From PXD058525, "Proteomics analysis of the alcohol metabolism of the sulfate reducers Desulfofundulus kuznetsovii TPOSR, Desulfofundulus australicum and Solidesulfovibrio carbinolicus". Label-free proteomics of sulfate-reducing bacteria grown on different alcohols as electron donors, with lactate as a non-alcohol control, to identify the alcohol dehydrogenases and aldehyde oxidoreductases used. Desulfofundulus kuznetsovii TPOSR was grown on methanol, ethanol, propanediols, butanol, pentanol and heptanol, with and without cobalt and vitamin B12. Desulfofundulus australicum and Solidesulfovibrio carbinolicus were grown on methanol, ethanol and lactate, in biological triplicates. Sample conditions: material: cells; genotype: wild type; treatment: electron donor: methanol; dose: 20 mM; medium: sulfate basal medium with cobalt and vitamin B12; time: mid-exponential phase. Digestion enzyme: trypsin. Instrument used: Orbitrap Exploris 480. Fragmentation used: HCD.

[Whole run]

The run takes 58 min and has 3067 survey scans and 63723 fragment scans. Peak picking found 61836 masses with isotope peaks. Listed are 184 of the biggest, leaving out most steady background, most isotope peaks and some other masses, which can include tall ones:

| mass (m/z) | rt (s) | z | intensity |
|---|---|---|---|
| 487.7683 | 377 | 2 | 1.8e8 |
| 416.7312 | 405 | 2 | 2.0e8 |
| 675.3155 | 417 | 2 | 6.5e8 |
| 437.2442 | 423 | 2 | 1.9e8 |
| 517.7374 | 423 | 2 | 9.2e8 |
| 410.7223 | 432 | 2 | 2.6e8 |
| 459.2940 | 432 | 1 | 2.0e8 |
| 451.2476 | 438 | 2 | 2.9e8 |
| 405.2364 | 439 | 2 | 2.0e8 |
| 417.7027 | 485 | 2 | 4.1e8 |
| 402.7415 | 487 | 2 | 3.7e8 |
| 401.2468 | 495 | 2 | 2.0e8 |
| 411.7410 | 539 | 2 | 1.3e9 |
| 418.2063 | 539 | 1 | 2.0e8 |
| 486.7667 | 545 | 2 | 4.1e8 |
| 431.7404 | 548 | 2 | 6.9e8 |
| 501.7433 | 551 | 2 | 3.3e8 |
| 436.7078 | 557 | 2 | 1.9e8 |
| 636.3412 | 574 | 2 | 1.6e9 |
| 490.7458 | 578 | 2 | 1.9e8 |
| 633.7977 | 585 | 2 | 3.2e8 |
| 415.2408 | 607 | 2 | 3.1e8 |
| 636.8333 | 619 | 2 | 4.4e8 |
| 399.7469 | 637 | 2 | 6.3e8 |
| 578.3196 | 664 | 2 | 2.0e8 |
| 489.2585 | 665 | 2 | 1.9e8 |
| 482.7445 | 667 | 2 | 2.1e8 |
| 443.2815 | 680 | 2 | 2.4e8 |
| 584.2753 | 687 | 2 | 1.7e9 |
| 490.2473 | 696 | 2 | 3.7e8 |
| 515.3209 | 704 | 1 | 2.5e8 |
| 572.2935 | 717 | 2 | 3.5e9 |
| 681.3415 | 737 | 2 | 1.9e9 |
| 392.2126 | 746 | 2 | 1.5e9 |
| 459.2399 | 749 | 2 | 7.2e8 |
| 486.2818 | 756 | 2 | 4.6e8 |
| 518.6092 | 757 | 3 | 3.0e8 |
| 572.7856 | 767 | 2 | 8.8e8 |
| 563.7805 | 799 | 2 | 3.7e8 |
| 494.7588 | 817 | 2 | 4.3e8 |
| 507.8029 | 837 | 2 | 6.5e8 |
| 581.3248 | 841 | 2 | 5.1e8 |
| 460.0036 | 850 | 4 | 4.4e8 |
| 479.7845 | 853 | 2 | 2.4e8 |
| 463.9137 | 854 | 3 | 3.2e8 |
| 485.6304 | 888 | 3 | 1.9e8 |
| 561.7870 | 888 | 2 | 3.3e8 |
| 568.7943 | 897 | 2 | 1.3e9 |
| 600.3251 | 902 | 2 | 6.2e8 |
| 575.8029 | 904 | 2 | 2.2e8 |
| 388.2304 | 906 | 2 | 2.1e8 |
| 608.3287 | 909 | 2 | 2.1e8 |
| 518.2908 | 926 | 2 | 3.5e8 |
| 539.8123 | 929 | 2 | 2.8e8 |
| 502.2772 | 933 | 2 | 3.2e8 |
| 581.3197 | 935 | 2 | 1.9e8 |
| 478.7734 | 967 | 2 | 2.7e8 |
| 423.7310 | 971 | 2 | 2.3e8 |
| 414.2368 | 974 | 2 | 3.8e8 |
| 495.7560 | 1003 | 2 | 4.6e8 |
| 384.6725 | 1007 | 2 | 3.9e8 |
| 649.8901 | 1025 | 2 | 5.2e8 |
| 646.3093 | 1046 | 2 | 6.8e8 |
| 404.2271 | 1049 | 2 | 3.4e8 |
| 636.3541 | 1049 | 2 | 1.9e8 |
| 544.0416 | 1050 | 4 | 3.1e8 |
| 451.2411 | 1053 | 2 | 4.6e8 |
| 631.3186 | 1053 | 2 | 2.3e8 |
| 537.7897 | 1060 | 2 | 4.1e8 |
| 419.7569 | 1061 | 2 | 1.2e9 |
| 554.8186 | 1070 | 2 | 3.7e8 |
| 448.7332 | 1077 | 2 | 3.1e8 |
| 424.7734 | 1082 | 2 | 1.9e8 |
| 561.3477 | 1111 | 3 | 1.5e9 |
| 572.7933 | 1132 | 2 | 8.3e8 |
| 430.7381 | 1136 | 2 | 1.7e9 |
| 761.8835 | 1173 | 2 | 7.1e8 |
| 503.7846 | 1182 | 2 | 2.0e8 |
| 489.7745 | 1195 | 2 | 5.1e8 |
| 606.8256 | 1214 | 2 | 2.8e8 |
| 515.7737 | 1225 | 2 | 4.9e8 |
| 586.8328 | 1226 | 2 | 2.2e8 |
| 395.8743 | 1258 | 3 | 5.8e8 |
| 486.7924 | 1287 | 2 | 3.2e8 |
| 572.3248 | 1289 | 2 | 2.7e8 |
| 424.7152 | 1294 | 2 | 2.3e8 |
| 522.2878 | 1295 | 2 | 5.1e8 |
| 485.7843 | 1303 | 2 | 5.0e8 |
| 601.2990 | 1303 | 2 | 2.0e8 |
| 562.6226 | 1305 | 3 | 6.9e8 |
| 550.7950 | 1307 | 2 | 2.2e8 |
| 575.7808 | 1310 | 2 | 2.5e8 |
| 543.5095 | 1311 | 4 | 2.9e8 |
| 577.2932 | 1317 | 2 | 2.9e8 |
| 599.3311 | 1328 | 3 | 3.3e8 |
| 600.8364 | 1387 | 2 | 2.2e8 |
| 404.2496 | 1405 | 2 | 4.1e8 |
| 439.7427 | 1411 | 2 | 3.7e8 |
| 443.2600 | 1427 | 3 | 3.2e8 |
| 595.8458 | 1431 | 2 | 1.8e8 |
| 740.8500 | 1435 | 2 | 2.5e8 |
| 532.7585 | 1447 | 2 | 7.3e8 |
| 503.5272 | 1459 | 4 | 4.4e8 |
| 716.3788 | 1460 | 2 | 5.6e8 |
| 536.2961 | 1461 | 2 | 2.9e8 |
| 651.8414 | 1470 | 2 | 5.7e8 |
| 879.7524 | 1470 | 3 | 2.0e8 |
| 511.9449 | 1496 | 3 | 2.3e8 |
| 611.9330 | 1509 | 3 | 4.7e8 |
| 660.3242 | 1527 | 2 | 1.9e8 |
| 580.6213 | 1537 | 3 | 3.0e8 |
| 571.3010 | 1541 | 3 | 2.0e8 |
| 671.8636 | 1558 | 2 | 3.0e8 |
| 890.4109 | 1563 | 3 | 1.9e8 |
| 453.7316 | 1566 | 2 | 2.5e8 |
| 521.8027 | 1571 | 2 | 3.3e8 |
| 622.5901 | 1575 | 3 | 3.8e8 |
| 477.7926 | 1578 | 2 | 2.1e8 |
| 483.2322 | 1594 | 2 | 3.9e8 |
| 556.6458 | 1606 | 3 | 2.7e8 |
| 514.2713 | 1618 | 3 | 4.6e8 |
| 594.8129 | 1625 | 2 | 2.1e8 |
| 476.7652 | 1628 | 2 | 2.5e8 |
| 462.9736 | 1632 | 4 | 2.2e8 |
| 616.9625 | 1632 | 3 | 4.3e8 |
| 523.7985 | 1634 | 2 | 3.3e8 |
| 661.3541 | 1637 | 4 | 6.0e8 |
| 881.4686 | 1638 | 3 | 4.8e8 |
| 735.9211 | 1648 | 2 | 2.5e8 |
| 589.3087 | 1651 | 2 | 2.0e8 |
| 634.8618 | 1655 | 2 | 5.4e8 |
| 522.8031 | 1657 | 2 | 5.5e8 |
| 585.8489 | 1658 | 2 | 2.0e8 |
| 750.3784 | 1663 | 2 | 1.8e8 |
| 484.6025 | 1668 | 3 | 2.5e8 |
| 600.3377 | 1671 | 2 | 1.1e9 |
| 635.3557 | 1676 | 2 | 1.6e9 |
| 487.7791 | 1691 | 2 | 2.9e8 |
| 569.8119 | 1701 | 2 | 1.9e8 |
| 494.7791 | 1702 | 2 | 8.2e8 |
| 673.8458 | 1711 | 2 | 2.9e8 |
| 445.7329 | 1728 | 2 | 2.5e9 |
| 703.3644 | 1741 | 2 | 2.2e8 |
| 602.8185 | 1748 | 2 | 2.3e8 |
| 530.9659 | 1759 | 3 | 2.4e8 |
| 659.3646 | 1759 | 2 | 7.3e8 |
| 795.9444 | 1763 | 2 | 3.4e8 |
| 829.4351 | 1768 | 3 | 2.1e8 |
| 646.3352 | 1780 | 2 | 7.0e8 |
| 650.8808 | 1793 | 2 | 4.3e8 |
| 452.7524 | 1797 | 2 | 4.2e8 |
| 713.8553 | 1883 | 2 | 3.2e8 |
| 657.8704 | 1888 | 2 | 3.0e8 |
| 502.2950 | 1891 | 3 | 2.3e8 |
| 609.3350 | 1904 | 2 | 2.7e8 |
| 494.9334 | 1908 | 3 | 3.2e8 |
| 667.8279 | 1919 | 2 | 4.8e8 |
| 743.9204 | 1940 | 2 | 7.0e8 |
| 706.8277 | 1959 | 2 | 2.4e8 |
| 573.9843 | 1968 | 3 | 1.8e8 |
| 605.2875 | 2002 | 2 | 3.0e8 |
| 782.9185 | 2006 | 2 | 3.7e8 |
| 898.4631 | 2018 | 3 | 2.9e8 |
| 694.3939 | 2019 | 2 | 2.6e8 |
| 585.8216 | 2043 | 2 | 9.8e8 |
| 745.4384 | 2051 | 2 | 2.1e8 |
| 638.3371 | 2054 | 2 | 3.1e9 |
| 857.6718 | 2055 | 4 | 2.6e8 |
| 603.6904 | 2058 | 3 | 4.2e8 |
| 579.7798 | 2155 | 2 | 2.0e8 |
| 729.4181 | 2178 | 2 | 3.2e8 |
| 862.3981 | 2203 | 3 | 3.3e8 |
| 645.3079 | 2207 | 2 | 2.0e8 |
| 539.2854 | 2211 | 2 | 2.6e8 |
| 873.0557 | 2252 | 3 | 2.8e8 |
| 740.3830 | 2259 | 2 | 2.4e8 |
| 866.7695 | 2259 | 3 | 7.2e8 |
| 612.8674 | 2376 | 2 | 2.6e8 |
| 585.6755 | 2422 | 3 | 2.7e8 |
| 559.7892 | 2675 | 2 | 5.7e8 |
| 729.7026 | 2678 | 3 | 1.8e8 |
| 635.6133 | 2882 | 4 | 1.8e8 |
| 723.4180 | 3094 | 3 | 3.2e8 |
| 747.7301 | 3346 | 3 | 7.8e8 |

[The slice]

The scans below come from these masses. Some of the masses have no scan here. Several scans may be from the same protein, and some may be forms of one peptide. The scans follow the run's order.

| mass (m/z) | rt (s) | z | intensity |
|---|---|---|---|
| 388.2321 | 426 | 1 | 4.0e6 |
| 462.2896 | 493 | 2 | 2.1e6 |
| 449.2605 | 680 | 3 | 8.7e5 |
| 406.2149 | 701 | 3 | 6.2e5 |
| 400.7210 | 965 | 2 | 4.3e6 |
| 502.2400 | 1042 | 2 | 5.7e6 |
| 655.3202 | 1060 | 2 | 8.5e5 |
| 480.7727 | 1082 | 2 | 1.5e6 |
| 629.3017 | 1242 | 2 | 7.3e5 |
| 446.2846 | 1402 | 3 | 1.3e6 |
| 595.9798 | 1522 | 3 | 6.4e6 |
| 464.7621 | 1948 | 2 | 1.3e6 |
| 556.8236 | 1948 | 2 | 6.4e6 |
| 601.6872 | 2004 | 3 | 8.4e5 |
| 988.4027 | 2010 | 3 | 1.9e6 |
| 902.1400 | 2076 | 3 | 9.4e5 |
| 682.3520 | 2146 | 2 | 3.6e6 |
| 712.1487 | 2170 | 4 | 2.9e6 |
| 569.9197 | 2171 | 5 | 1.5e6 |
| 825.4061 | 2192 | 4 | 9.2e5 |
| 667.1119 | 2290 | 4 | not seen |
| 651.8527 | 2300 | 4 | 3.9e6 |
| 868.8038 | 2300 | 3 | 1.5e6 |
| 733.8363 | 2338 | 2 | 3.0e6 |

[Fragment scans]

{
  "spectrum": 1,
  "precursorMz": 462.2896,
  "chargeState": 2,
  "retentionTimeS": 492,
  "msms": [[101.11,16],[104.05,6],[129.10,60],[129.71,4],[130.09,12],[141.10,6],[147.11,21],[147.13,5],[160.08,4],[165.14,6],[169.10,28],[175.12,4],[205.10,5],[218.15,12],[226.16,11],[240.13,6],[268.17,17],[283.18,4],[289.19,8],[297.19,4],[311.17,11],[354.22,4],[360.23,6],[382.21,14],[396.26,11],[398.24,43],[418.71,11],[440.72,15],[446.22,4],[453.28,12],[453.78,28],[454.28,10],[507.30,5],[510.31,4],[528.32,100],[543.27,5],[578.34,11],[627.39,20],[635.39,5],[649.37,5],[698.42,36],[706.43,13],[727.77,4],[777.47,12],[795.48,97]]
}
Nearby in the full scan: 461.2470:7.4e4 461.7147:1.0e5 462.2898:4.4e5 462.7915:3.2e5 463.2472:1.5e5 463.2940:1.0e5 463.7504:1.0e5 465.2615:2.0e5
Annotated peaks: 528.32: y6, 795.48: y9, 129.10: y1-18, 398.24: y9^2, 698.42: y8, 169.10: int PA, 453.78: p-17^2, 147.11: y1, 627.39: y7, 268.17: int PAV, 101.11: a1, 382.21: int PAAAA, 706.43: b8, 218.15: y2, 130.09: y1-17, 777.47: b9, 453.28: p-18^2, 396.26: b4, 311.17: int PAAA, 226.16: b2, 289.19: y3, 240.13: int PAA, 360.23: y4, 141.10: int PA-28, 507.30: int PAVPAA, 635.39: b7, 297.19: b3
Shortlist:
1) KPAVPAAAAK [0.99]
From: Uncharacterized protein (C3Y92_03060, A0A4P6HIP5, Solidesulfovibrio carbinolicus)

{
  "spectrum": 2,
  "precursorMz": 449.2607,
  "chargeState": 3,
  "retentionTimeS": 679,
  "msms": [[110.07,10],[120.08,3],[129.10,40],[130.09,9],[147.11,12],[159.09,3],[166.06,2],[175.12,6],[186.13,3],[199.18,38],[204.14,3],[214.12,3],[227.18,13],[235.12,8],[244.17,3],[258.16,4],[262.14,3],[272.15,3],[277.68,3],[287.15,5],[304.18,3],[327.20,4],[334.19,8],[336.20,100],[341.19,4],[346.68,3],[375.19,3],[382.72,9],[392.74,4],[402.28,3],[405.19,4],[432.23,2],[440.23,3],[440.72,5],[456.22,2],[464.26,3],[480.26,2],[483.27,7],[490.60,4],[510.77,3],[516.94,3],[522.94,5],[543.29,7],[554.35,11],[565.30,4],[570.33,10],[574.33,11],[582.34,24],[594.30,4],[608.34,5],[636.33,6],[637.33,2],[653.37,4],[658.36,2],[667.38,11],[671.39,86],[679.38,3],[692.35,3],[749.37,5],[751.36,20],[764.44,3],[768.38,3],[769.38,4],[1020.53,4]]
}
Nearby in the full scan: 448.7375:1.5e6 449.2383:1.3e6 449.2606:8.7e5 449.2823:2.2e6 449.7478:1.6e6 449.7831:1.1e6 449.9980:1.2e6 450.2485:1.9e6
Annotated peaks: 129.10: y1-18, 582.34: b6, 147.11: y1, 554.35: a6, 667.38: y7, 570.33: y6, 130.09: y1-17, 382.72: y8^2, 334.19: y7^2, 483.27: b5, 543.29: b12-17^2, 244.17: y2, 764.44: y8
Shortlist:
1) SARPAVPPPGTAPK [0.90]
From: Uncharacterized protein (C3Y92_03060, A0A4P6HIP5, Solidesulfovibrio carbinolicus)
Apparently also in the isolation window: TKPHVNVGTIGHVDHGK/4 at m/z 449.75, with 204.14: y2, 341.19: y3, 456.22: y4, 464.26: b4, 692.35: y6, 749.37: y7, 1020.53: y10

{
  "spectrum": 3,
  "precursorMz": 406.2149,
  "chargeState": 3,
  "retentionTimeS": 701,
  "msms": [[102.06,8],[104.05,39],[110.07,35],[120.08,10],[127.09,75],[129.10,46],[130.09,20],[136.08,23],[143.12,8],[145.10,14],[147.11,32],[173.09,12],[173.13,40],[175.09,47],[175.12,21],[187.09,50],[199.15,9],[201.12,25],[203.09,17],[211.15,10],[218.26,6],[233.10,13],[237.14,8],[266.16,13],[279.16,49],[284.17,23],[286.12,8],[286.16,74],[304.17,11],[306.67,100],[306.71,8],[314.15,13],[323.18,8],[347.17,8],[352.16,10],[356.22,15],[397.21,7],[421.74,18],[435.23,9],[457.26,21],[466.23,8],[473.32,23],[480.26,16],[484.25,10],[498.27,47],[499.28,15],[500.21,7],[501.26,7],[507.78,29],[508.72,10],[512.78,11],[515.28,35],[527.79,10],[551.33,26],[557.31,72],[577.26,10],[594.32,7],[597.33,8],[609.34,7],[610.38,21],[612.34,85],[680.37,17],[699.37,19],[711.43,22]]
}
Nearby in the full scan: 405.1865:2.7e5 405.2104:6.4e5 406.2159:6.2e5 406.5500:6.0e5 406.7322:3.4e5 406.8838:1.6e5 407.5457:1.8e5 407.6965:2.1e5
Annotated peaks: 175.09: a2, 129.10: y1-18, 104.05: imm(M), 110.07: imm(H), 147.11: y1, 507.78: y9^2, 473.32: y4, 711.43: y6, 457.26: y8^2, 610.38: y5, 130.09: y1-17, 421.74: y7^2, 203.09: b2, 356.22: y6^2, 286.12: b3-18
Shortlist:
1) AMTAMTHGLRK [0.99]
From: D-lactate dehydrogenase (cytochrome) (C3Y92_11995, A0A4P6HL31, Solidesulfovibrio carbinolicus)

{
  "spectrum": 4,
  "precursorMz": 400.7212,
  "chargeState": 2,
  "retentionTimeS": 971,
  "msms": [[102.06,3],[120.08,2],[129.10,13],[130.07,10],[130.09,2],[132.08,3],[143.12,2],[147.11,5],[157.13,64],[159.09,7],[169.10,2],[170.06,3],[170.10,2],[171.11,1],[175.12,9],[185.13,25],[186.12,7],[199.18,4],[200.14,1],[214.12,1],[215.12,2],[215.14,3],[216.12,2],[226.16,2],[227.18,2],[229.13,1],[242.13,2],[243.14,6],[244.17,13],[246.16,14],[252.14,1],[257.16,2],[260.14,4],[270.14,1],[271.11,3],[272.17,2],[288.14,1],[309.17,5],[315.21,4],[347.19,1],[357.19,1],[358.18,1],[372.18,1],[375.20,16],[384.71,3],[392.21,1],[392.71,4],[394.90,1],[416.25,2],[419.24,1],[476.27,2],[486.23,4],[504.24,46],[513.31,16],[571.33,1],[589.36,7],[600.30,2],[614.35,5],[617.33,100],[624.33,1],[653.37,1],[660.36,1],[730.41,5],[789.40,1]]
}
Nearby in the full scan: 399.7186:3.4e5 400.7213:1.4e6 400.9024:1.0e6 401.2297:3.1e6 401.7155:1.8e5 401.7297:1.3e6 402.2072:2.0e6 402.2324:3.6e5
Annotated peaks: 513.31: y5, 129.10: y1-18, 244.17: y2, 159.09: imm(W), 147.11: y1, 614.35: y6, 486.23: b4, 260.14: a2, 315.21: y3, 130.09: y1-17, 257.16: y5^2, 226.16: y2-18, 416.25: y4, 357.19: a3, 392.21: p-17^2, 288.14: b2
Shortlist:
1) WTPTAPK [0.90]
From: D-lactate dehydrogenase (cytochrome) (C3Y92_11995, A0A4P6HL31, Solidesulfovibrio carbinolicus)

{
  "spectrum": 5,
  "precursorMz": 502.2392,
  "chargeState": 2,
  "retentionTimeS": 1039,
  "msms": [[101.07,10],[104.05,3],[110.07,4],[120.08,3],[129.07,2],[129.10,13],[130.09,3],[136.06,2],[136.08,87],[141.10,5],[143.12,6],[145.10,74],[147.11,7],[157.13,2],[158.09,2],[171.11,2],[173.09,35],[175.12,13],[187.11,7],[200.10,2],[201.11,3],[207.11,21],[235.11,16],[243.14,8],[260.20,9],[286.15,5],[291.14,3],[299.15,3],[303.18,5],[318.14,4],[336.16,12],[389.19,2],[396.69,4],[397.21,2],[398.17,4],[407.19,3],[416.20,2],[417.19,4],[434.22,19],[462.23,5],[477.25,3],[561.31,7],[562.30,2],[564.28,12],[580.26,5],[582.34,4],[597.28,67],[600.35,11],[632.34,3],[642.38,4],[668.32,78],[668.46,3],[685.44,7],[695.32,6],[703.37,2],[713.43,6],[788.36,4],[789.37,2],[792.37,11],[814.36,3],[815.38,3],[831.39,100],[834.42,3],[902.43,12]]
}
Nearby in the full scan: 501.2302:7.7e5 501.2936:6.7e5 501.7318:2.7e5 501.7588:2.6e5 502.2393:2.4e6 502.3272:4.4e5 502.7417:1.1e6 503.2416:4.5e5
Annotated peaks: 831.39: y6, 136.08: imm(Y), 668.32: y5, 145.10: a2, 597.28: y4, 173.09: b2, 207.11: int AY-28, 434.22: y3, 235.11: int AY, 175.12: y1, 336.16: b3, 902.43: y7, 101.07: imm(Q), 286.15: y2-17, 303.18: y2, 580.26: y4-17, 417.19: y3-17, 398.17: int YAY, 318.14: b3-18, 299.15: y4^2, 814.36: y6-17, 407.19: b4, 104.05: imm(M), 389.19: b4-18, 158.09: y1-17, 416.20: y6^2
Shortlist:
1) TAYAYMQR [0.99]
From: D-lactate dehydrogenase (cytochrome) (C3Y92_11995, A0A4P6HL31, Solidesulfovibrio carbinolicus)

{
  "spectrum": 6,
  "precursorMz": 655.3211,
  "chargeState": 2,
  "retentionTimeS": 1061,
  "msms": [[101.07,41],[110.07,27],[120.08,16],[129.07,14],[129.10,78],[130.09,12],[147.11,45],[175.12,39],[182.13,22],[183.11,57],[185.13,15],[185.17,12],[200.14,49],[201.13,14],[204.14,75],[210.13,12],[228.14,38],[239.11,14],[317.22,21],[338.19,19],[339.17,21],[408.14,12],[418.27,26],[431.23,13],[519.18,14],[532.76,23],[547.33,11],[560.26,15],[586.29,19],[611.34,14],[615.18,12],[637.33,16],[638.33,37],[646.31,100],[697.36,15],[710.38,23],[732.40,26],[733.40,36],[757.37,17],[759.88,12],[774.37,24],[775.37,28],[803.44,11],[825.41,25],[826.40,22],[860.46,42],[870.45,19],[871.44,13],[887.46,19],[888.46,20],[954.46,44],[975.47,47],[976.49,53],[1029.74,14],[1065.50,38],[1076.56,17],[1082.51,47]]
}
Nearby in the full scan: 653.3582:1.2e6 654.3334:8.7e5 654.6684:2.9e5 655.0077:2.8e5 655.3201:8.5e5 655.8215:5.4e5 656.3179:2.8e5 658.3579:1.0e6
Annotated peaks: 646.31: p-18^2, 129.10: y1-18, 204.14: y2, 200.14: a2, 1082.51: y9, 147.11: y1, 954.46: y8, 101.07: a1, 1065.50: y9-17, 228.14: b2, 418.27: y4, 825.41: y7, 710.38: y6, 532.76: y9-18^2, 317.22: y3, 339.17: b3-17, 338.19: b3-18, 130.09: y1-17, 210.13: b2-18, 547.33: y5
Shortlist:
1) QVQEDYETIGK [0.99]
From: Glycolate oxidase (SAMN02745218_00504, A0A1M4ULP1, Desulfofundulus australicus)

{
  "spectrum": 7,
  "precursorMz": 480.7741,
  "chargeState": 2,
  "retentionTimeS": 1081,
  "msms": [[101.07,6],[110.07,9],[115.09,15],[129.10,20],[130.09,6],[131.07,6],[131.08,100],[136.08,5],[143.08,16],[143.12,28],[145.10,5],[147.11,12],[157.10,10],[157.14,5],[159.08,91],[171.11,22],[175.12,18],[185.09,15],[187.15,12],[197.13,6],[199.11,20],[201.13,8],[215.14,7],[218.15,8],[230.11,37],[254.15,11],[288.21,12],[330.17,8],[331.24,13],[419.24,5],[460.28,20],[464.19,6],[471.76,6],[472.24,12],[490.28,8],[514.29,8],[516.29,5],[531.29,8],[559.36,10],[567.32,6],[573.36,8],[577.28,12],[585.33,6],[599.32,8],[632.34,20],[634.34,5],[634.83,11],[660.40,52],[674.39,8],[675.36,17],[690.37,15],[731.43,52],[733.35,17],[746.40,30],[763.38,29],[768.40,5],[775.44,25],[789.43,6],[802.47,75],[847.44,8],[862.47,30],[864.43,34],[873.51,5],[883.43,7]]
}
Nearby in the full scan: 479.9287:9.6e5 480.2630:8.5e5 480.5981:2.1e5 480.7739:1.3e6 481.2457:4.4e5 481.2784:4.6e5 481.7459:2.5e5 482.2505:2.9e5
Annotated peaks: 131.08: a2, 159.08: b2, 802.47: y8, 731.43: y7, 660.40: y6, 230.11: b3, 460.28: y4, 129.10: y1-18, 143.08: int AA, 115.09: int AA-28, 331.24: y3, 147.11: y1, 330.17: int SLE, 201.13: y2-17, 573.36: y5, 218.15: y2, 130.09: y1-17, 873.51: y9
Shortlist:
1) SAAASLELAK [0.99]
From: N-acetylmuramoyl-L-alanine amidase (C3Y92_07955, A0A4P6HJA1, Solidesulfovibrio carbinolicus)

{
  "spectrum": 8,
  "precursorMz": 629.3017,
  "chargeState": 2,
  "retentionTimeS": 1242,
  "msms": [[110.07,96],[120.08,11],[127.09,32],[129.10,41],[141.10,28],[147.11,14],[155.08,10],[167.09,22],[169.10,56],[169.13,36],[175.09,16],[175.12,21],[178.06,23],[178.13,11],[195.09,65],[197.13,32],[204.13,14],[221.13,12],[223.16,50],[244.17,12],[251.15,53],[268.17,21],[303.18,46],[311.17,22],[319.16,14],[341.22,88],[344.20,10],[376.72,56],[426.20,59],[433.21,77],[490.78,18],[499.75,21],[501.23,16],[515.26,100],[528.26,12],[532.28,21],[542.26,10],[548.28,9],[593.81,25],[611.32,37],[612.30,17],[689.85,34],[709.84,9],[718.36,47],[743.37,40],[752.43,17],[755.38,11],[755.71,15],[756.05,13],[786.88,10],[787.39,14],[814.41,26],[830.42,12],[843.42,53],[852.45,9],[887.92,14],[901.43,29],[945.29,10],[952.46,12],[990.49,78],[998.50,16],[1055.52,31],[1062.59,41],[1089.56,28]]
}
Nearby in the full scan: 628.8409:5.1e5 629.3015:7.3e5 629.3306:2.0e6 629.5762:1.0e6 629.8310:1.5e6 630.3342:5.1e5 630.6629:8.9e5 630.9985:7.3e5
Annotated peaks: 515.26: y4, 303.18: y2, 743.37: y6, 1055.52: y10, 901.43: y8, 814.41: y7, 499.75: y9^2, 175.12: y1, 175.09: a2, 998.50: y9, 528.26: y10^2
Shortlist:
1) AMGPSALDPDQR [0.99]
From: D-lactate dehydrogenase (cytochrome) (C3Y92_11995, A0A4P6HL31, Solidesulfovibrio carbinolicus)
Apparently also in the isolation window: APVFGSDATAPPK/2 at m/z 629.33, with 147.11: y1, 169.10: b2, 244.17: y2, 268.17: b3, 341.22: y3, 843.42: y9, 990.49: y10, 1089.56: y11

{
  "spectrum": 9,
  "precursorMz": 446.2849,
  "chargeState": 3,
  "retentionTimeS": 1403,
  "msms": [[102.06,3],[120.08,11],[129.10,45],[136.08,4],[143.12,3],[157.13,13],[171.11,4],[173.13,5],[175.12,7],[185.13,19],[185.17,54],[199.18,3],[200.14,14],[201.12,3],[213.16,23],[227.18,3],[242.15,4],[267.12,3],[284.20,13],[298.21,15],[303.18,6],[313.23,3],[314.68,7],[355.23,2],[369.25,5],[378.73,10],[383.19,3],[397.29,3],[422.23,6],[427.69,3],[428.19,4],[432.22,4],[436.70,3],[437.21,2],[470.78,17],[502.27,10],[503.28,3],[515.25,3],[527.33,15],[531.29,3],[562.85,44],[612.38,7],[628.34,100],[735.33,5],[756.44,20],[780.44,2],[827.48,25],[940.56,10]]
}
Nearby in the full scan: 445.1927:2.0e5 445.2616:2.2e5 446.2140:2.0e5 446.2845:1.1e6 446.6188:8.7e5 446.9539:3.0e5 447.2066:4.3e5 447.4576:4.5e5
Annotated peaks: 628.34: y6, 185.17: a2, 562.85: y11^2, 827.48: y8, 213.16: b2, 756.44: y7, 185.13: int AL, 470.78: y9^2, 527.33: y10^2, 298.21: int ALL, 200.14: int AK, 157.13: int AL-28, 284.20: b3, 378.73: y7^2, 940.56: y9, 314.68: y6^2, 175.12: y1, 612.38: y12^2, 303.18: y3, 171.11: int VA, 432.22: y4, 531.29: y5, 102.06: imm(E), 313.23: int LAK, 227.18: int LL, 397.29: b4, 143.12: int VA-28, 199.18: int LL-28
Shortlist:
1) LVALLAKPVEGAR [0.99]
From: UPF0280 family protein (C3Y92_06835, A0A4P6HJD5, Solidesulfovibrio carbinolicus)

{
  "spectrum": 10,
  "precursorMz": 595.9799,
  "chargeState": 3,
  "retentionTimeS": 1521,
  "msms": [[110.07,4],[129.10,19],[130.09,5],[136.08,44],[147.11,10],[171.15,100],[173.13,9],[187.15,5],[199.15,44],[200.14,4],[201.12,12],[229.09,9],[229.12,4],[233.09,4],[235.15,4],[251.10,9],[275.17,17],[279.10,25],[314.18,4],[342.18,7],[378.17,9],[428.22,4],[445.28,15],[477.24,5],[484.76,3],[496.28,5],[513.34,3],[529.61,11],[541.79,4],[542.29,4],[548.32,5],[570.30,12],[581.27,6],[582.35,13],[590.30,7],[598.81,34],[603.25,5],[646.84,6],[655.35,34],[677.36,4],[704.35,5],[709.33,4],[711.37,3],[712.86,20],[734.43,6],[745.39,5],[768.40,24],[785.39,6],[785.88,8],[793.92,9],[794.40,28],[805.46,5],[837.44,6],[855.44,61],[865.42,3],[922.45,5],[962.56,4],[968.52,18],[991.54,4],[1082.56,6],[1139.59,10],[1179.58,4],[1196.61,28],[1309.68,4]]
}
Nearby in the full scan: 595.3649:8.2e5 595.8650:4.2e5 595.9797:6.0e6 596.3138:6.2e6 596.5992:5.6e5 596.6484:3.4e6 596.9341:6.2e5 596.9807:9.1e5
Annotated peaks: 171.15: a2, 855.44: y9, 199.15: b2, 136.08: imm(Y), 655.35: y14^2, 598.81: y13^2, 794.40: y16^2, 1196.61: y13, 279.10: int YD, 768.40: y8, 712.86: y15^2, 129.10: y1-18, 968.52: y10, 275.17: y3, 445.28: y5, 570.30: y12^2, 201.12: y2-17, 1139.59: y12, 147.11: y1, 378.17: int VYD, 251.10: int YD-28, 229.09: int GGN, 785.88: y16-17^2, 342.18: int LGGN, 1082.56: y11, 785.39: y16-18^2, 646.84: y14-17^2, 130.09: y1-17, 477.24: b4, 428.22: y9^2, 542.29: y11^2 iso1, 541.79: y11^2, 229.12: int DL, 1179.58: y13-17, 110.07: imm(H), 1309.68: y14, 484.76: y10^2
Shortlist:
1) VVYDLGGNLSGEHGIGAK [0.99]
From: Glycolate oxidase (SAMN02745218_00504, A0A1M4ULP1, Desulfofundulus australicus)

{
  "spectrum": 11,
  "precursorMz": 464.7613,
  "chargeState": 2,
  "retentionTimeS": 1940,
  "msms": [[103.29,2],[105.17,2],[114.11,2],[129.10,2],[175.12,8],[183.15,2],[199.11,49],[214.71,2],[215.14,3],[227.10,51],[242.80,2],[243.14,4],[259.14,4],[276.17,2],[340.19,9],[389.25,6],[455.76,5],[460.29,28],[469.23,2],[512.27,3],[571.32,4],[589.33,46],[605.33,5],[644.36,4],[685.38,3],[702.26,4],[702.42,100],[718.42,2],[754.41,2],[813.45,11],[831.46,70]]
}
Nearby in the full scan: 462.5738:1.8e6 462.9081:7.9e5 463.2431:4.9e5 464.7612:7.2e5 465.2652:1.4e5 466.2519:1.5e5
Annotated peaks: 702.42: y6, 831.46: y7, 227.10: b2, 199.11: a2, 589.33: y5, 460.29: y4, 813.45: y7-18, 340.19: b3, 175.12: y1, 389.25: y3, 455.76: p-18^2, 259.14: y2-17, 243.14: int EL, 571.32: y5-18, 215.14: int LT, 469.23: b4, 276.17: y2, 754.41: b7
Shortlist:
1) PELEALTR [0.99]
From: Uncharacterized protein (C3Y92_03060, A0A4P6HIP5, Solidesulfovibrio carbinolicus)

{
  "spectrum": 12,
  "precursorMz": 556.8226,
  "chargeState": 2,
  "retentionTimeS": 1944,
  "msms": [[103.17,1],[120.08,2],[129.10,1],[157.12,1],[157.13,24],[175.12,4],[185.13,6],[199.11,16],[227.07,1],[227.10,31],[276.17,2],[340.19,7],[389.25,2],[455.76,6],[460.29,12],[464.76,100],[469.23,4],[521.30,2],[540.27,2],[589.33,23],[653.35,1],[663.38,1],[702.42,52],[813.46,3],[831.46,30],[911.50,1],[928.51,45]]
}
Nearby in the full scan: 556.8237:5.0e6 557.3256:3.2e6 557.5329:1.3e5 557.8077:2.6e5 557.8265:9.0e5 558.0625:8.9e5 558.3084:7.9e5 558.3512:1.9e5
Against scan 11, this peptide measures about 184.12 Da heavier. The two peak together, so the shorter may have broken off the longer in the ion source. The peaks in common include scan 11's y1, y2, y3, y4, y5, y6 and y7. Shifted by that mass: that scan's b4 to 653.35 (b6 here).
Annotated peaks: 464.76: y8^2, 702.42: y6, 928.51: y8, 227.10: int PE, 831.46: y7, 157.13: a2, 589.33: y5, 199.11: int PE-28, 460.29: y4, 340.19: int LPE, 185.13: b2, 455.76: y8-18^2, 469.23: int PELE, 175.12: y1, 813.46: y7-18, 540.27: int PELEA, 389.25: y3, 276.17: y2, 521.30: y9^2, 653.35: b6
Shortlist:
1) ALPELEALTR [0.99]
From: Uncharacterized protein (C3Y92_03060, A0A4P6HIP5, Solidesulfovibrio carbinolicus)

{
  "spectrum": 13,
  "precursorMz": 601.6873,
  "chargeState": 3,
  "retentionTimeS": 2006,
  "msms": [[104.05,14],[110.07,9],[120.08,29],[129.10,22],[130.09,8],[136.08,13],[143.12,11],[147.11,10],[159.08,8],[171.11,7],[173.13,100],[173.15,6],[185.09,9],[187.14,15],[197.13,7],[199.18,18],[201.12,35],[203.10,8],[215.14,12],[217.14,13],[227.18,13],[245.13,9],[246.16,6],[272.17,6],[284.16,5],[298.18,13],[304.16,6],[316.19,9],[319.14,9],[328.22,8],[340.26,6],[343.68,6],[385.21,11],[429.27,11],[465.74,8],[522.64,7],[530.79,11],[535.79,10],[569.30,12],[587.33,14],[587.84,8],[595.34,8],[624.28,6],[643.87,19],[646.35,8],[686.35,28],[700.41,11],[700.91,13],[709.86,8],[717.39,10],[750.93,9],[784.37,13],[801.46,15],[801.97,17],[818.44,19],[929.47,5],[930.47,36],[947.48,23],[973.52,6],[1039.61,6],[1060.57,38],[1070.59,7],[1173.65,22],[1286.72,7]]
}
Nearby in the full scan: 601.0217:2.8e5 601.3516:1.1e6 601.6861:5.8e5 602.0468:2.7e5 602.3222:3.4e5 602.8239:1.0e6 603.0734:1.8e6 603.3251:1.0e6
Annotated peaks: -
Shortlist: unidentified
Seems to contain ions of: SLTTIIILETAKENAGK/3 at m/z 601.35, with 147.11: y1, 201.12: b2, 646.35: y6, 717.39: y7, 818.44: y8, 947.48: y9, 1060.57: y10, 1173.65: y11

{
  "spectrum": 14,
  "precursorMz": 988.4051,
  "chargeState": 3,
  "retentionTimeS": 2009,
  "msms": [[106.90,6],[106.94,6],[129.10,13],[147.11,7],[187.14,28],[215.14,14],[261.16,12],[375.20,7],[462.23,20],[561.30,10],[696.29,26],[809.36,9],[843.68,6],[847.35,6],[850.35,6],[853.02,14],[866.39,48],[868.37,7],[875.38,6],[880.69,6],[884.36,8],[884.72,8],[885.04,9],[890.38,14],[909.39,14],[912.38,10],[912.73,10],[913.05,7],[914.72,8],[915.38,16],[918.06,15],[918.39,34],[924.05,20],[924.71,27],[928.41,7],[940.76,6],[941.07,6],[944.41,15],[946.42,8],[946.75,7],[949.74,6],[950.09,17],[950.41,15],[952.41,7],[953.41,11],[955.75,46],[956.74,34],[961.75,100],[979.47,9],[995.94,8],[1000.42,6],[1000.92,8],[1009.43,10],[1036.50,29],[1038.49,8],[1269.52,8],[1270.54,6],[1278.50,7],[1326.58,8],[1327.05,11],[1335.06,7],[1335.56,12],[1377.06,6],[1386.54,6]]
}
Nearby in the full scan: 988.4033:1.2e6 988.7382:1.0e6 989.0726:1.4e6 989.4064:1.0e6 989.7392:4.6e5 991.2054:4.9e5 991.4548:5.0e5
Annotated peaks: -
Shortlist: not identified

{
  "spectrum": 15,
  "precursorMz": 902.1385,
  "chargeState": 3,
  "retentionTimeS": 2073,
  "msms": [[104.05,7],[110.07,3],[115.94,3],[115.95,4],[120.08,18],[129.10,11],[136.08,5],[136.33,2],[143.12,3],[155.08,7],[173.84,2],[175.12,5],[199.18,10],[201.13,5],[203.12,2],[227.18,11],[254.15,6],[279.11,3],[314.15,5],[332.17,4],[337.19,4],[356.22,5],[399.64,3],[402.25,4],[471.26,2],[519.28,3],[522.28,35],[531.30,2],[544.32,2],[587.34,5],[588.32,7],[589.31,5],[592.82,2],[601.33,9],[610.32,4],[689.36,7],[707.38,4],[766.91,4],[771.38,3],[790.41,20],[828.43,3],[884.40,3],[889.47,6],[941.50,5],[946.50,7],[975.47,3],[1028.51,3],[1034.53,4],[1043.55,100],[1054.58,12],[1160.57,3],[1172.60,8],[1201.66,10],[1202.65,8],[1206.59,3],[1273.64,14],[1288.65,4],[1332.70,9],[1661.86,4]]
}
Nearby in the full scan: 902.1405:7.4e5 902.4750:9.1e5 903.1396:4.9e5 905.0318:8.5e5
Annotated peaks: 1043.55: y10, 522.28: y10^2, 790.41: y7, 120.08: imm(F), 1273.64: y12, 1054.58: b9, 227.18: b2, 199.18: a2, 1201.66: b10, 601.33: b10^2, 1332.70: b11, 1172.60: y11, 689.36: y6, 946.50: y9, 155.08: int PG, 104.05: imm(M), 588.32: y5, 889.47: y8, 254.15: int PGV, 175.12: y1, 201.13: int VT, 356.22: b3, 941.50: b8, 314.15: int MVT-18, 402.25: y3, 1661.86: b14, 766.91: b13^2, 707.38: b12-18^2, 332.17: int MVT, 519.28: b9-17^2, 592.82: b10-17^2, 531.30: y4
Shortlist:
1) ILEVDKENLFMVTEPGVTTGEVQR [0.99]
From: Glycolate oxidase (SAMN02745218_00504, A0A1M4ULP1, Desulfofundulus australicus)

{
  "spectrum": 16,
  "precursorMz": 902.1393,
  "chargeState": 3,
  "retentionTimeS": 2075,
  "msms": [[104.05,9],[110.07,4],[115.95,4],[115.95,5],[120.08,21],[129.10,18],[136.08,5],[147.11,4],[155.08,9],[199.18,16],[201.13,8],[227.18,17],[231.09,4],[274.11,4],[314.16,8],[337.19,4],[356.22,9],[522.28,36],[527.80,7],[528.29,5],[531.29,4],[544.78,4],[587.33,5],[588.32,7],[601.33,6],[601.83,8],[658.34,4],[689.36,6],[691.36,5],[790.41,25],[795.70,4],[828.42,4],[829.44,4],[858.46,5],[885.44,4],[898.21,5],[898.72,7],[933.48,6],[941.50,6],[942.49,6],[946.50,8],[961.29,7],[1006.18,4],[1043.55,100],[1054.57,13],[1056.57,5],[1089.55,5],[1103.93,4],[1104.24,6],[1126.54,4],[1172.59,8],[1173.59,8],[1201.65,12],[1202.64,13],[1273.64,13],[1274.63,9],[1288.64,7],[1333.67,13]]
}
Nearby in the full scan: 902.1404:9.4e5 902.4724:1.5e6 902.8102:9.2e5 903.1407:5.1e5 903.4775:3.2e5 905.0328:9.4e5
The same precursor as scan 15 and at about the same time. Shared peaks include that scan's y5, y6, y7, y9, y10, y10^2, y11 and y12.
Annotated peaks: 1043.55: y10, 522.28: y10^2, 790.41: y7, 120.08: imm(F), 227.18: b2, 199.18: a2, 1054.57: b9, 1273.64: y12, 1201.65: b10, 155.08: int PG, 104.05: imm(M), 356.22: b3, 601.83: b10^2 iso1, 1173.59: y11 iso1, 1172.59: y11, 946.50: y9, 201.13: int VT, 588.32: y5, 527.80: b9^2, 689.36: y6, 601.33: b10^2, 941.50: b8, 658.34: b11-17^2, 531.29: y4
Shortlist:
1) ILEVDKENLFMVTEPGVTTGEVQR [0.99]
From: Glycolate oxidase (SAMN02745218_00504, A0A1M4ULP1, Desulfofundulus australicus)

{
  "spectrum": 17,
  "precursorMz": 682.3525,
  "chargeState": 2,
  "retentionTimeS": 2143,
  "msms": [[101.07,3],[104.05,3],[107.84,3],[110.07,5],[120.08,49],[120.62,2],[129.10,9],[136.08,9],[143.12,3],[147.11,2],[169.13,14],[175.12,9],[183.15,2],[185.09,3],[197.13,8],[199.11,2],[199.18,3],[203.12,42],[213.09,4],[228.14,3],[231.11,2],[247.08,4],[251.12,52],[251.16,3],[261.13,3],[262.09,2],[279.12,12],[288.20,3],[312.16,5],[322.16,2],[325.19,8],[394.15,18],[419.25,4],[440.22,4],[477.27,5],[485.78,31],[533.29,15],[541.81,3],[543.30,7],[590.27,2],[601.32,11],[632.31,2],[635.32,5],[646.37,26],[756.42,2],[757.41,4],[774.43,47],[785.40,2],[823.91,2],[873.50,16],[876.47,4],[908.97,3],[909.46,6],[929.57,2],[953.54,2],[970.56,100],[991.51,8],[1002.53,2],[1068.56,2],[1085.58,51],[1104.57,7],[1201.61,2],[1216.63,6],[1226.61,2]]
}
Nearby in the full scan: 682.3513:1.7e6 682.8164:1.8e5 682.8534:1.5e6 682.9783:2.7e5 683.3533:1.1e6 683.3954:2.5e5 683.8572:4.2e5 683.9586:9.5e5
Annotated peaks: 970.56: y8, 251.12: a2, 1085.58: y9, 120.08: imm(F), 774.43: y6, 485.78: y8^2, 646.37: y5, 394.15: b3, 873.50: y7, 533.29: y4, 169.13: int PV-28, 279.12: b2, 175.12: y1, 197.13: int PV, 325.19: int PVQ, 543.30: y9^2, 1216.63: y10, 477.27: y8-17^2, 312.16: int DPV, 757.41: y6-17, 213.09: int DP, 419.25: y3, 440.22: int DPVQ, 247.08: int MD, 185.09: int DP-28, 288.20: y2, 104.05: imm(M), 101.07: imm(Q), 228.14: int VQ, 1068.56: y9-17, 590.27: b5
Shortlist:
1) FMDPVQLNMIR [0.99]
From: Glycolate oxidase (SAMN02745218_00504, A0A1M4ULP1, Desulfofundulus australicus)

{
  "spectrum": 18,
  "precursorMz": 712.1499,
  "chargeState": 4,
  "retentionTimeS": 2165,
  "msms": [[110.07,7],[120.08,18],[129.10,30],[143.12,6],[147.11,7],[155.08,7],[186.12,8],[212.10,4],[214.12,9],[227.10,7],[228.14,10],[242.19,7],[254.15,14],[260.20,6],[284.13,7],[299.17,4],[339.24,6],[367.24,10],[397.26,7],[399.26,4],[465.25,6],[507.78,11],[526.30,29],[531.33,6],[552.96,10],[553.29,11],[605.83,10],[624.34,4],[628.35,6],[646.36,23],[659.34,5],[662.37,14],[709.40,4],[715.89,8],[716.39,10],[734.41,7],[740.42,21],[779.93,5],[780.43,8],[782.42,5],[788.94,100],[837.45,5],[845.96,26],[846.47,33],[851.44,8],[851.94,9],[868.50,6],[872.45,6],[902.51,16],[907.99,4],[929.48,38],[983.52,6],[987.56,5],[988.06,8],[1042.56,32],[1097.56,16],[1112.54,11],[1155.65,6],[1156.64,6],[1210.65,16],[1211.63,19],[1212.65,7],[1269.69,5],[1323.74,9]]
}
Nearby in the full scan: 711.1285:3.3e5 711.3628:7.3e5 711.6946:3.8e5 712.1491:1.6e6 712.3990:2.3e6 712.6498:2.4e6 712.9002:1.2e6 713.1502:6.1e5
Annotated peaks: 788.94: y14^2, 929.48: b9, 846.47: y15^2 iso1, 1042.56: b10, 129.10: y1-18, 526.30: y14^3, 845.96: y15^2, 646.36: b6, 740.42: y13^2, 120.08: imm(F), 902.51: y16^2, 1097.56: y9, 1210.65: y10, 662.37: y11^2, 254.15: int PGV, 228.14: int LN, 605.83: y10^2, 367.24: b4-17, 1323.74: y11, 780.43: y14-17^2, 988.06: y18^2 iso1, 147.11: y1, 227.10: int PE, 284.13: int PEG, 110.07: imm(H), 397.26: y3, 155.08: int PG, 242.19: b2, 628.35: b6-18, 872.45: b8, 465.25: b9^2, 868.50: y7, 1155.65: b11, 983.52: y8, 260.20: y2, 531.33: b5, 987.56: y18^2, 837.45: y15-17^2, 1269.69: b12, 779.93: y14-18^2, 624.34: int PEGILN, 212.10: int NP
Shortlist:
1) LKAAFDPEGILNPGVILNDDKEVHLK [0.99]
From: D-lactate dehydrogenase (cytochrome) (C3Y92_11995, A0A4P6HL31, Solidesulfovibrio carbinolicus)

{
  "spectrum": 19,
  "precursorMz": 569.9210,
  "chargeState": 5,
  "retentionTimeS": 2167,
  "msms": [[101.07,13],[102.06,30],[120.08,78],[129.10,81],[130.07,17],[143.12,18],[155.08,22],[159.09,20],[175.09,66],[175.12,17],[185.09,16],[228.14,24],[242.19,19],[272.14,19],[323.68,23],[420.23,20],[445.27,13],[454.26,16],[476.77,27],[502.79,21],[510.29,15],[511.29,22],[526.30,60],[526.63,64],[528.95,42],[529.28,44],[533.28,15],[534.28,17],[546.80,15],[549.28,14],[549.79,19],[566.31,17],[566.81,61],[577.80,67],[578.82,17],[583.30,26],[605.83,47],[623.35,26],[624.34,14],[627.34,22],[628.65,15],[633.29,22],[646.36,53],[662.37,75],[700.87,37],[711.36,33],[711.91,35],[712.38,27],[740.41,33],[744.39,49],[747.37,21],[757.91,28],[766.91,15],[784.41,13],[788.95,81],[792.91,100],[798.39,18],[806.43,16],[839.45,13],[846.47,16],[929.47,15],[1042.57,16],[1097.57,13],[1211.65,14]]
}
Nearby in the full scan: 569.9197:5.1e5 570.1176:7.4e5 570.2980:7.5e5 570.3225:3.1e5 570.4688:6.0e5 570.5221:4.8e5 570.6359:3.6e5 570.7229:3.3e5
The same neutral mass as scan 18, in a different charge state and at about the same time. The peaks in common include scan 18's b9, b10, y9, y10^2, y11^2, y13^2, y14^2 and y14^3.
Annotated peaks: 788.95: y14^2, 129.10: y1-18, 120.08: imm(F), 662.37: y11^2, 526.63: y14^3 iso1, 526.30: y14^3, 646.36: b6, 605.83: y10^2, 711.91: y12^2, 740.41: y13^2, 102.06: imm(E), 712.38: b14^2, 323.68: b6^2, 242.19: b2, 566.31: p-18^5, 1042.57: b10, 929.47: b9, 549.28: y9^2, 624.34: int PEGILN, 1097.57: y9
Shortlist:
1) LKAAFDPEGILNPGVILNDDKEVHLK [0.90]
From: D-lactate dehydrogenase (cytochrome) (C3Y92_11995, A0A4P6HL31, Solidesulfovibrio carbinolicus)

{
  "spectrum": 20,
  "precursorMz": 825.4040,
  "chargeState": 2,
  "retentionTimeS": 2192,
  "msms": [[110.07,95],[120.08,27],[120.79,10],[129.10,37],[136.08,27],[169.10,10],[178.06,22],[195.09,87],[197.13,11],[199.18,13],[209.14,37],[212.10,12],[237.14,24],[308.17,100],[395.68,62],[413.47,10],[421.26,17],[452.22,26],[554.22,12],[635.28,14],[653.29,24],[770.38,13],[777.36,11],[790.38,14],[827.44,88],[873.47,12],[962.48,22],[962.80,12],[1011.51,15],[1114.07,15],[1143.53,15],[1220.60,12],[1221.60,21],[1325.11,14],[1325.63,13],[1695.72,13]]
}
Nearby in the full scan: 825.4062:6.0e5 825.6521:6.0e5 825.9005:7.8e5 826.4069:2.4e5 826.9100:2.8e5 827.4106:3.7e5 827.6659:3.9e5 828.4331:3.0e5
Annotated peaks: -
Shortlist: none found

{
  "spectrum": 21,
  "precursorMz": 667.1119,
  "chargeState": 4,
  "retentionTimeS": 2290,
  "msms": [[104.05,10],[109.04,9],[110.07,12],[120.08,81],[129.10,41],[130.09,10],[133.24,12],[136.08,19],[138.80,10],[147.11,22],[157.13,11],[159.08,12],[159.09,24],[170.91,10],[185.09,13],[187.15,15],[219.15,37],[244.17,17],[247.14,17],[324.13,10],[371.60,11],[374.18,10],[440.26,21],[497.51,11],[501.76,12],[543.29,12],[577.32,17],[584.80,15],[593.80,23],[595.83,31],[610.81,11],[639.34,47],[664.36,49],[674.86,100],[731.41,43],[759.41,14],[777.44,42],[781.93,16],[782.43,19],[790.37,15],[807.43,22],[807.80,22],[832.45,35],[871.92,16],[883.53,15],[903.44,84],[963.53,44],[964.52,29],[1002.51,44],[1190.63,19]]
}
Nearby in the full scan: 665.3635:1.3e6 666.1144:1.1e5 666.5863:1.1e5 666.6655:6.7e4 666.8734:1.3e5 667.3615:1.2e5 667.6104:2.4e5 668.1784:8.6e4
Annotated peaks: 674.86: y13^2, 903.44: b8, 120.08: imm(F), 664.36: y6, 639.34: y12^2, 1002.51: b9, 963.53: y8, 731.41: y14^2, 777.44: y7, 129.10: y1-18, 219.15: a2, 832.45: y16^2, 595.83: y11^2, 159.09: imm(W), 593.80: b11-18^2, 147.11: y1, 440.26: y4, 782.43: y15^2 iso1, 1190.63: y11, 136.08: imm(Y), 247.14: b2, 577.32: y5, 781.93: y15^2, 790.37: b7, 159.08: int AS, 543.29: b10-18^2, 501.76: b9^2, 110.07: imm(H), 324.13: int ADH, 130.09: y1-17
Shortlist:
1) FVADHYGLVTTLASGGLWLSHGVHK [0.90]
From: D-lactate dehydrogenase (cytochrome) (C3Y92_11995, A0A4P6HL31, Solidesulfovibrio carbinolicus)

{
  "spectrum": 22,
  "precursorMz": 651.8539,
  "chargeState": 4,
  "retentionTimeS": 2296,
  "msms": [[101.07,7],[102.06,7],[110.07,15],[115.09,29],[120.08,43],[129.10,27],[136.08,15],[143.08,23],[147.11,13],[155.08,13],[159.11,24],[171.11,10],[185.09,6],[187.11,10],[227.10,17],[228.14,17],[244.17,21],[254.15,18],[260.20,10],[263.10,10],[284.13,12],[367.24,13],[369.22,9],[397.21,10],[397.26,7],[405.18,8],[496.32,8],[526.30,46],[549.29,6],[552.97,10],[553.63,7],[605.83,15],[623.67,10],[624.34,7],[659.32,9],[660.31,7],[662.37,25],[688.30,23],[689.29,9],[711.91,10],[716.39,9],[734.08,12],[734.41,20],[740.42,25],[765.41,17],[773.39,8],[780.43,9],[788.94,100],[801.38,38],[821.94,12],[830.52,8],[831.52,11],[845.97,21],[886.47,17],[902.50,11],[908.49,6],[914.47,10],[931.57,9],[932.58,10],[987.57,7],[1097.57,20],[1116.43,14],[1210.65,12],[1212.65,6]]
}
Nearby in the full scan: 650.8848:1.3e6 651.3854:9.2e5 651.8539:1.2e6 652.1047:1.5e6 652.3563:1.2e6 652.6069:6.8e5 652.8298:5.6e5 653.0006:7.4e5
Compared with scan 19, the neutral mass is about 241.18 Da lighter. Shared peaks include that scan's y9, y9^2, y10^2, y11^2, y12^2, y13^2, y14^2 and y14^3. Moved by the same mass: scan 19's b6 to 405.18 (b4 here), b9 to 688.30 (b7 here), b10 to 801.38 (b8 here).
Annotated peaks: 788.94: y14^2, 526.30: y14^3, 120.08: imm(F), 801.38: b8, 115.09: a2, 129.10: y1-18, 662.37: y11^2, 740.42: y13^2, 143.08: b2, 688.30: b7, 845.97: y15^2, 1097.57: y9, 734.41: y20^3 iso1, 254.15: int PGV, 228.14: int LN, 227.10: int PE, 605.83: y10^2, 110.07: imm(H), 147.11: y1, 367.24: int PGVI, 155.08: int PG, 284.13: int PEG, 1210.65: y10, 734.08: y20^3, 902.50: y16^2, 914.47: b9, 260.20: y2, 171.11: int GI, 711.91: y12^2, 397.21: int PEGI, 263.10: int FD, 780.43: y14-17^2, 773.39: a8, 496.32: y4, 405.18: b4, 102.06: imm(E), 987.57: y18^2, 660.31: a7, 624.34: int PEGILN, 549.29: y9^2
Shortlist:
1) AAFDPEGILNPGVILNDDKEVHLK [0.99]
From: D-lactate dehydrogenase (cytochrome) (C3Y92_11995, A0A4P6HL31, Solidesulfovibrio carbinolicus)

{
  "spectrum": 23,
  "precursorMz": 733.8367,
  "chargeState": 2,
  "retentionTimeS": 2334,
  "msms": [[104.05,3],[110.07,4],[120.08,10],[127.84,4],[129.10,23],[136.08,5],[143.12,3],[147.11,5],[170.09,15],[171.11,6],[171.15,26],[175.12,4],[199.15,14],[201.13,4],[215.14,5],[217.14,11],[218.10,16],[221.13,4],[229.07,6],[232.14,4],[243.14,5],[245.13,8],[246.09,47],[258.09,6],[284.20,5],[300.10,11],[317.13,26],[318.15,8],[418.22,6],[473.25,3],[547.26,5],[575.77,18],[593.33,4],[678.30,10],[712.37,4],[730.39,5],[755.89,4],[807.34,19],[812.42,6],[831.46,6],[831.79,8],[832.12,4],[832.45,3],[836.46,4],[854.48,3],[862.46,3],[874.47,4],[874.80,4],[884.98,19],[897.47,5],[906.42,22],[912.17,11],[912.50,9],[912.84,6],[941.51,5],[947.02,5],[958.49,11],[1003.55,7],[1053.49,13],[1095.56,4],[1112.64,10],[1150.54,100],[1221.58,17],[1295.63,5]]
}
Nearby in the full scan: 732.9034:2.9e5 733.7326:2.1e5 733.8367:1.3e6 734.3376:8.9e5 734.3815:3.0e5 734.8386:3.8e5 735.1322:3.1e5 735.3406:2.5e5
Annotated peaks: 1150.54: y9, 246.09: b2, 317.13: b3, 906.42: y7, 807.34: y6, 575.77: y9^2, 1221.58: y10, 218.10: a2, 1053.49: y8, 217.14: int PF-28, 300.10: b3-17, 678.30: y5, 120.08: imm(F), 245.13: int PF, 229.07: b2-17, 418.22: y3, 547.26: y4, 175.12: y1, 232.14: y2, 104.05: imm(M)
Shortlist:
1) NMAPFVEMEWGR [0.99]
From: D-lactate dehydrogenase (cytochrome) (C3Y92_11995, A0A4P6HL31, Solidesulfovibrio carbinolicus)

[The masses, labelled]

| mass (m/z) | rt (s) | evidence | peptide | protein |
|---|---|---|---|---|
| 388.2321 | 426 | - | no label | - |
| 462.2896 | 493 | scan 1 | KPAVPAAAAK | Uncharacterized protein (A0A4P6HIP5) |
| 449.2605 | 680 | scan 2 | SARPAVPPPGTAPK | Uncharacterized protein (A0A4P6HIP5) |
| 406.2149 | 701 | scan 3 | AMTAMTHGLRK | D-lactate dehydrogenase (cytochrome) (A0A4P6HL31) |
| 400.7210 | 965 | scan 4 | WTPTAPK | D-lactate dehydrogenase (cytochrome) (A0A4P6HL31) |
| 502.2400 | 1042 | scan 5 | TAYAYMQR | D-lactate dehydrogenase (cytochrome) (A0A4P6HL31) |
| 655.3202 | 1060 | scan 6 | QVQEDYETIGK | Glycolate oxidase (A0A1M4ULP1) |
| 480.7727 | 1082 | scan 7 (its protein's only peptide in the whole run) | SAAASLELAK | N-acetylmuramoyl-L-alanine amidase (A0A4P6HJA1) (rests on one peptide) |
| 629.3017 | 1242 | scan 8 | AMGPSALDPDQR | D-lactate dehydrogenase (cytochrome) (A0A4P6HL31) |
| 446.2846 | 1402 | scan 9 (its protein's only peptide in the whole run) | LVALLAKPVEGAR | UPF0280 family protein (A0A4P6HJD5) (rests on one peptide) |
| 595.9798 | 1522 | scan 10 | VVYDLGGNLSGEHGIGAK | Glycolate oxidase (A0A1M4ULP1) |
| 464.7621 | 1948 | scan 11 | PELEALTR | Uncharacterized protein (A0A4P6HIP5) |
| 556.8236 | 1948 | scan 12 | ALPELEALTR | Uncharacterized protein (A0A4P6HIP5) |
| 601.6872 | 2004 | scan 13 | no label | - |
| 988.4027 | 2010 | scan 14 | no label | - |
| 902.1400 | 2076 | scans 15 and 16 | ILEVDKENLFMVTEPGVTTGEVQR | Glycolate oxidase (A0A1M4ULP1) |
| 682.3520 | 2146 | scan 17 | FMDPVQLNMIR | Glycolate oxidase (A0A1M4ULP1) |
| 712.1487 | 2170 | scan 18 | LKAAFDPEGILNPGVILNDDKEVHLK | D-lactate dehydrogenase (cytochrome) (A0A4P6HL31) |
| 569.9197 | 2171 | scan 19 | LKAAFDPEGILNPGVILNDDKEVHLK | D-lactate dehydrogenase (cytochrome) (A0A4P6HL31) |
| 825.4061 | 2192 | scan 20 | no label | - |
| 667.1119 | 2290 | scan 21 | FVADHYGLVTTLASGGLWLSHGVHK | D-lactate dehydrogenase (cytochrome) (A0A4P6HL31) |
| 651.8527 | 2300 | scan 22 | AAFDPEGILNPGVILNDDKEVHLK | D-lactate dehydrogenase (cytochrome) (A0A4P6HL31) |
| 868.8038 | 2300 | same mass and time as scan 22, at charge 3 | AAFDPEGILNPGVILNDDKEVHLK | D-lactate dehydrogenase (cytochrome) (A0A4P6HL31) |
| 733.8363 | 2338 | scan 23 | NMAPFVEMEWGR | D-lactate dehydrogenase (cytochrome) (A0A4P6HL31) |

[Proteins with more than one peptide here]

- Scans 1, 2, 11 and 12: 4 peptides of Uncharacterized protein (C3Y92_03060, A0A4P6HIP5, Solidesulfovibrio carbinolicus). These scans cover residues 57-66 and 190-213 of its 260 residues.
- Scans 3, 4, 5, 8, 18, 19, 21, 22 and 23: 8 peptides of D-lactate dehydrogenase (cytochrome) (C3Y92_11995, A0A4P6HL31, Solidesulfovibrio carbinolicus). These scans cover residues 490-535, 644-668, 674-684, 693-699 and 727-738 of its 948 residues.
- Scans 6, 10, 15, 16 and 17: 4 peptides of Glycolate oxidase (SAMN02745218_00504, A0A1M4ULP1, Desulfofundulus australicus). These scans cover residues 103-126, 296-306, 415-432 and 440-450 of its 471 residues.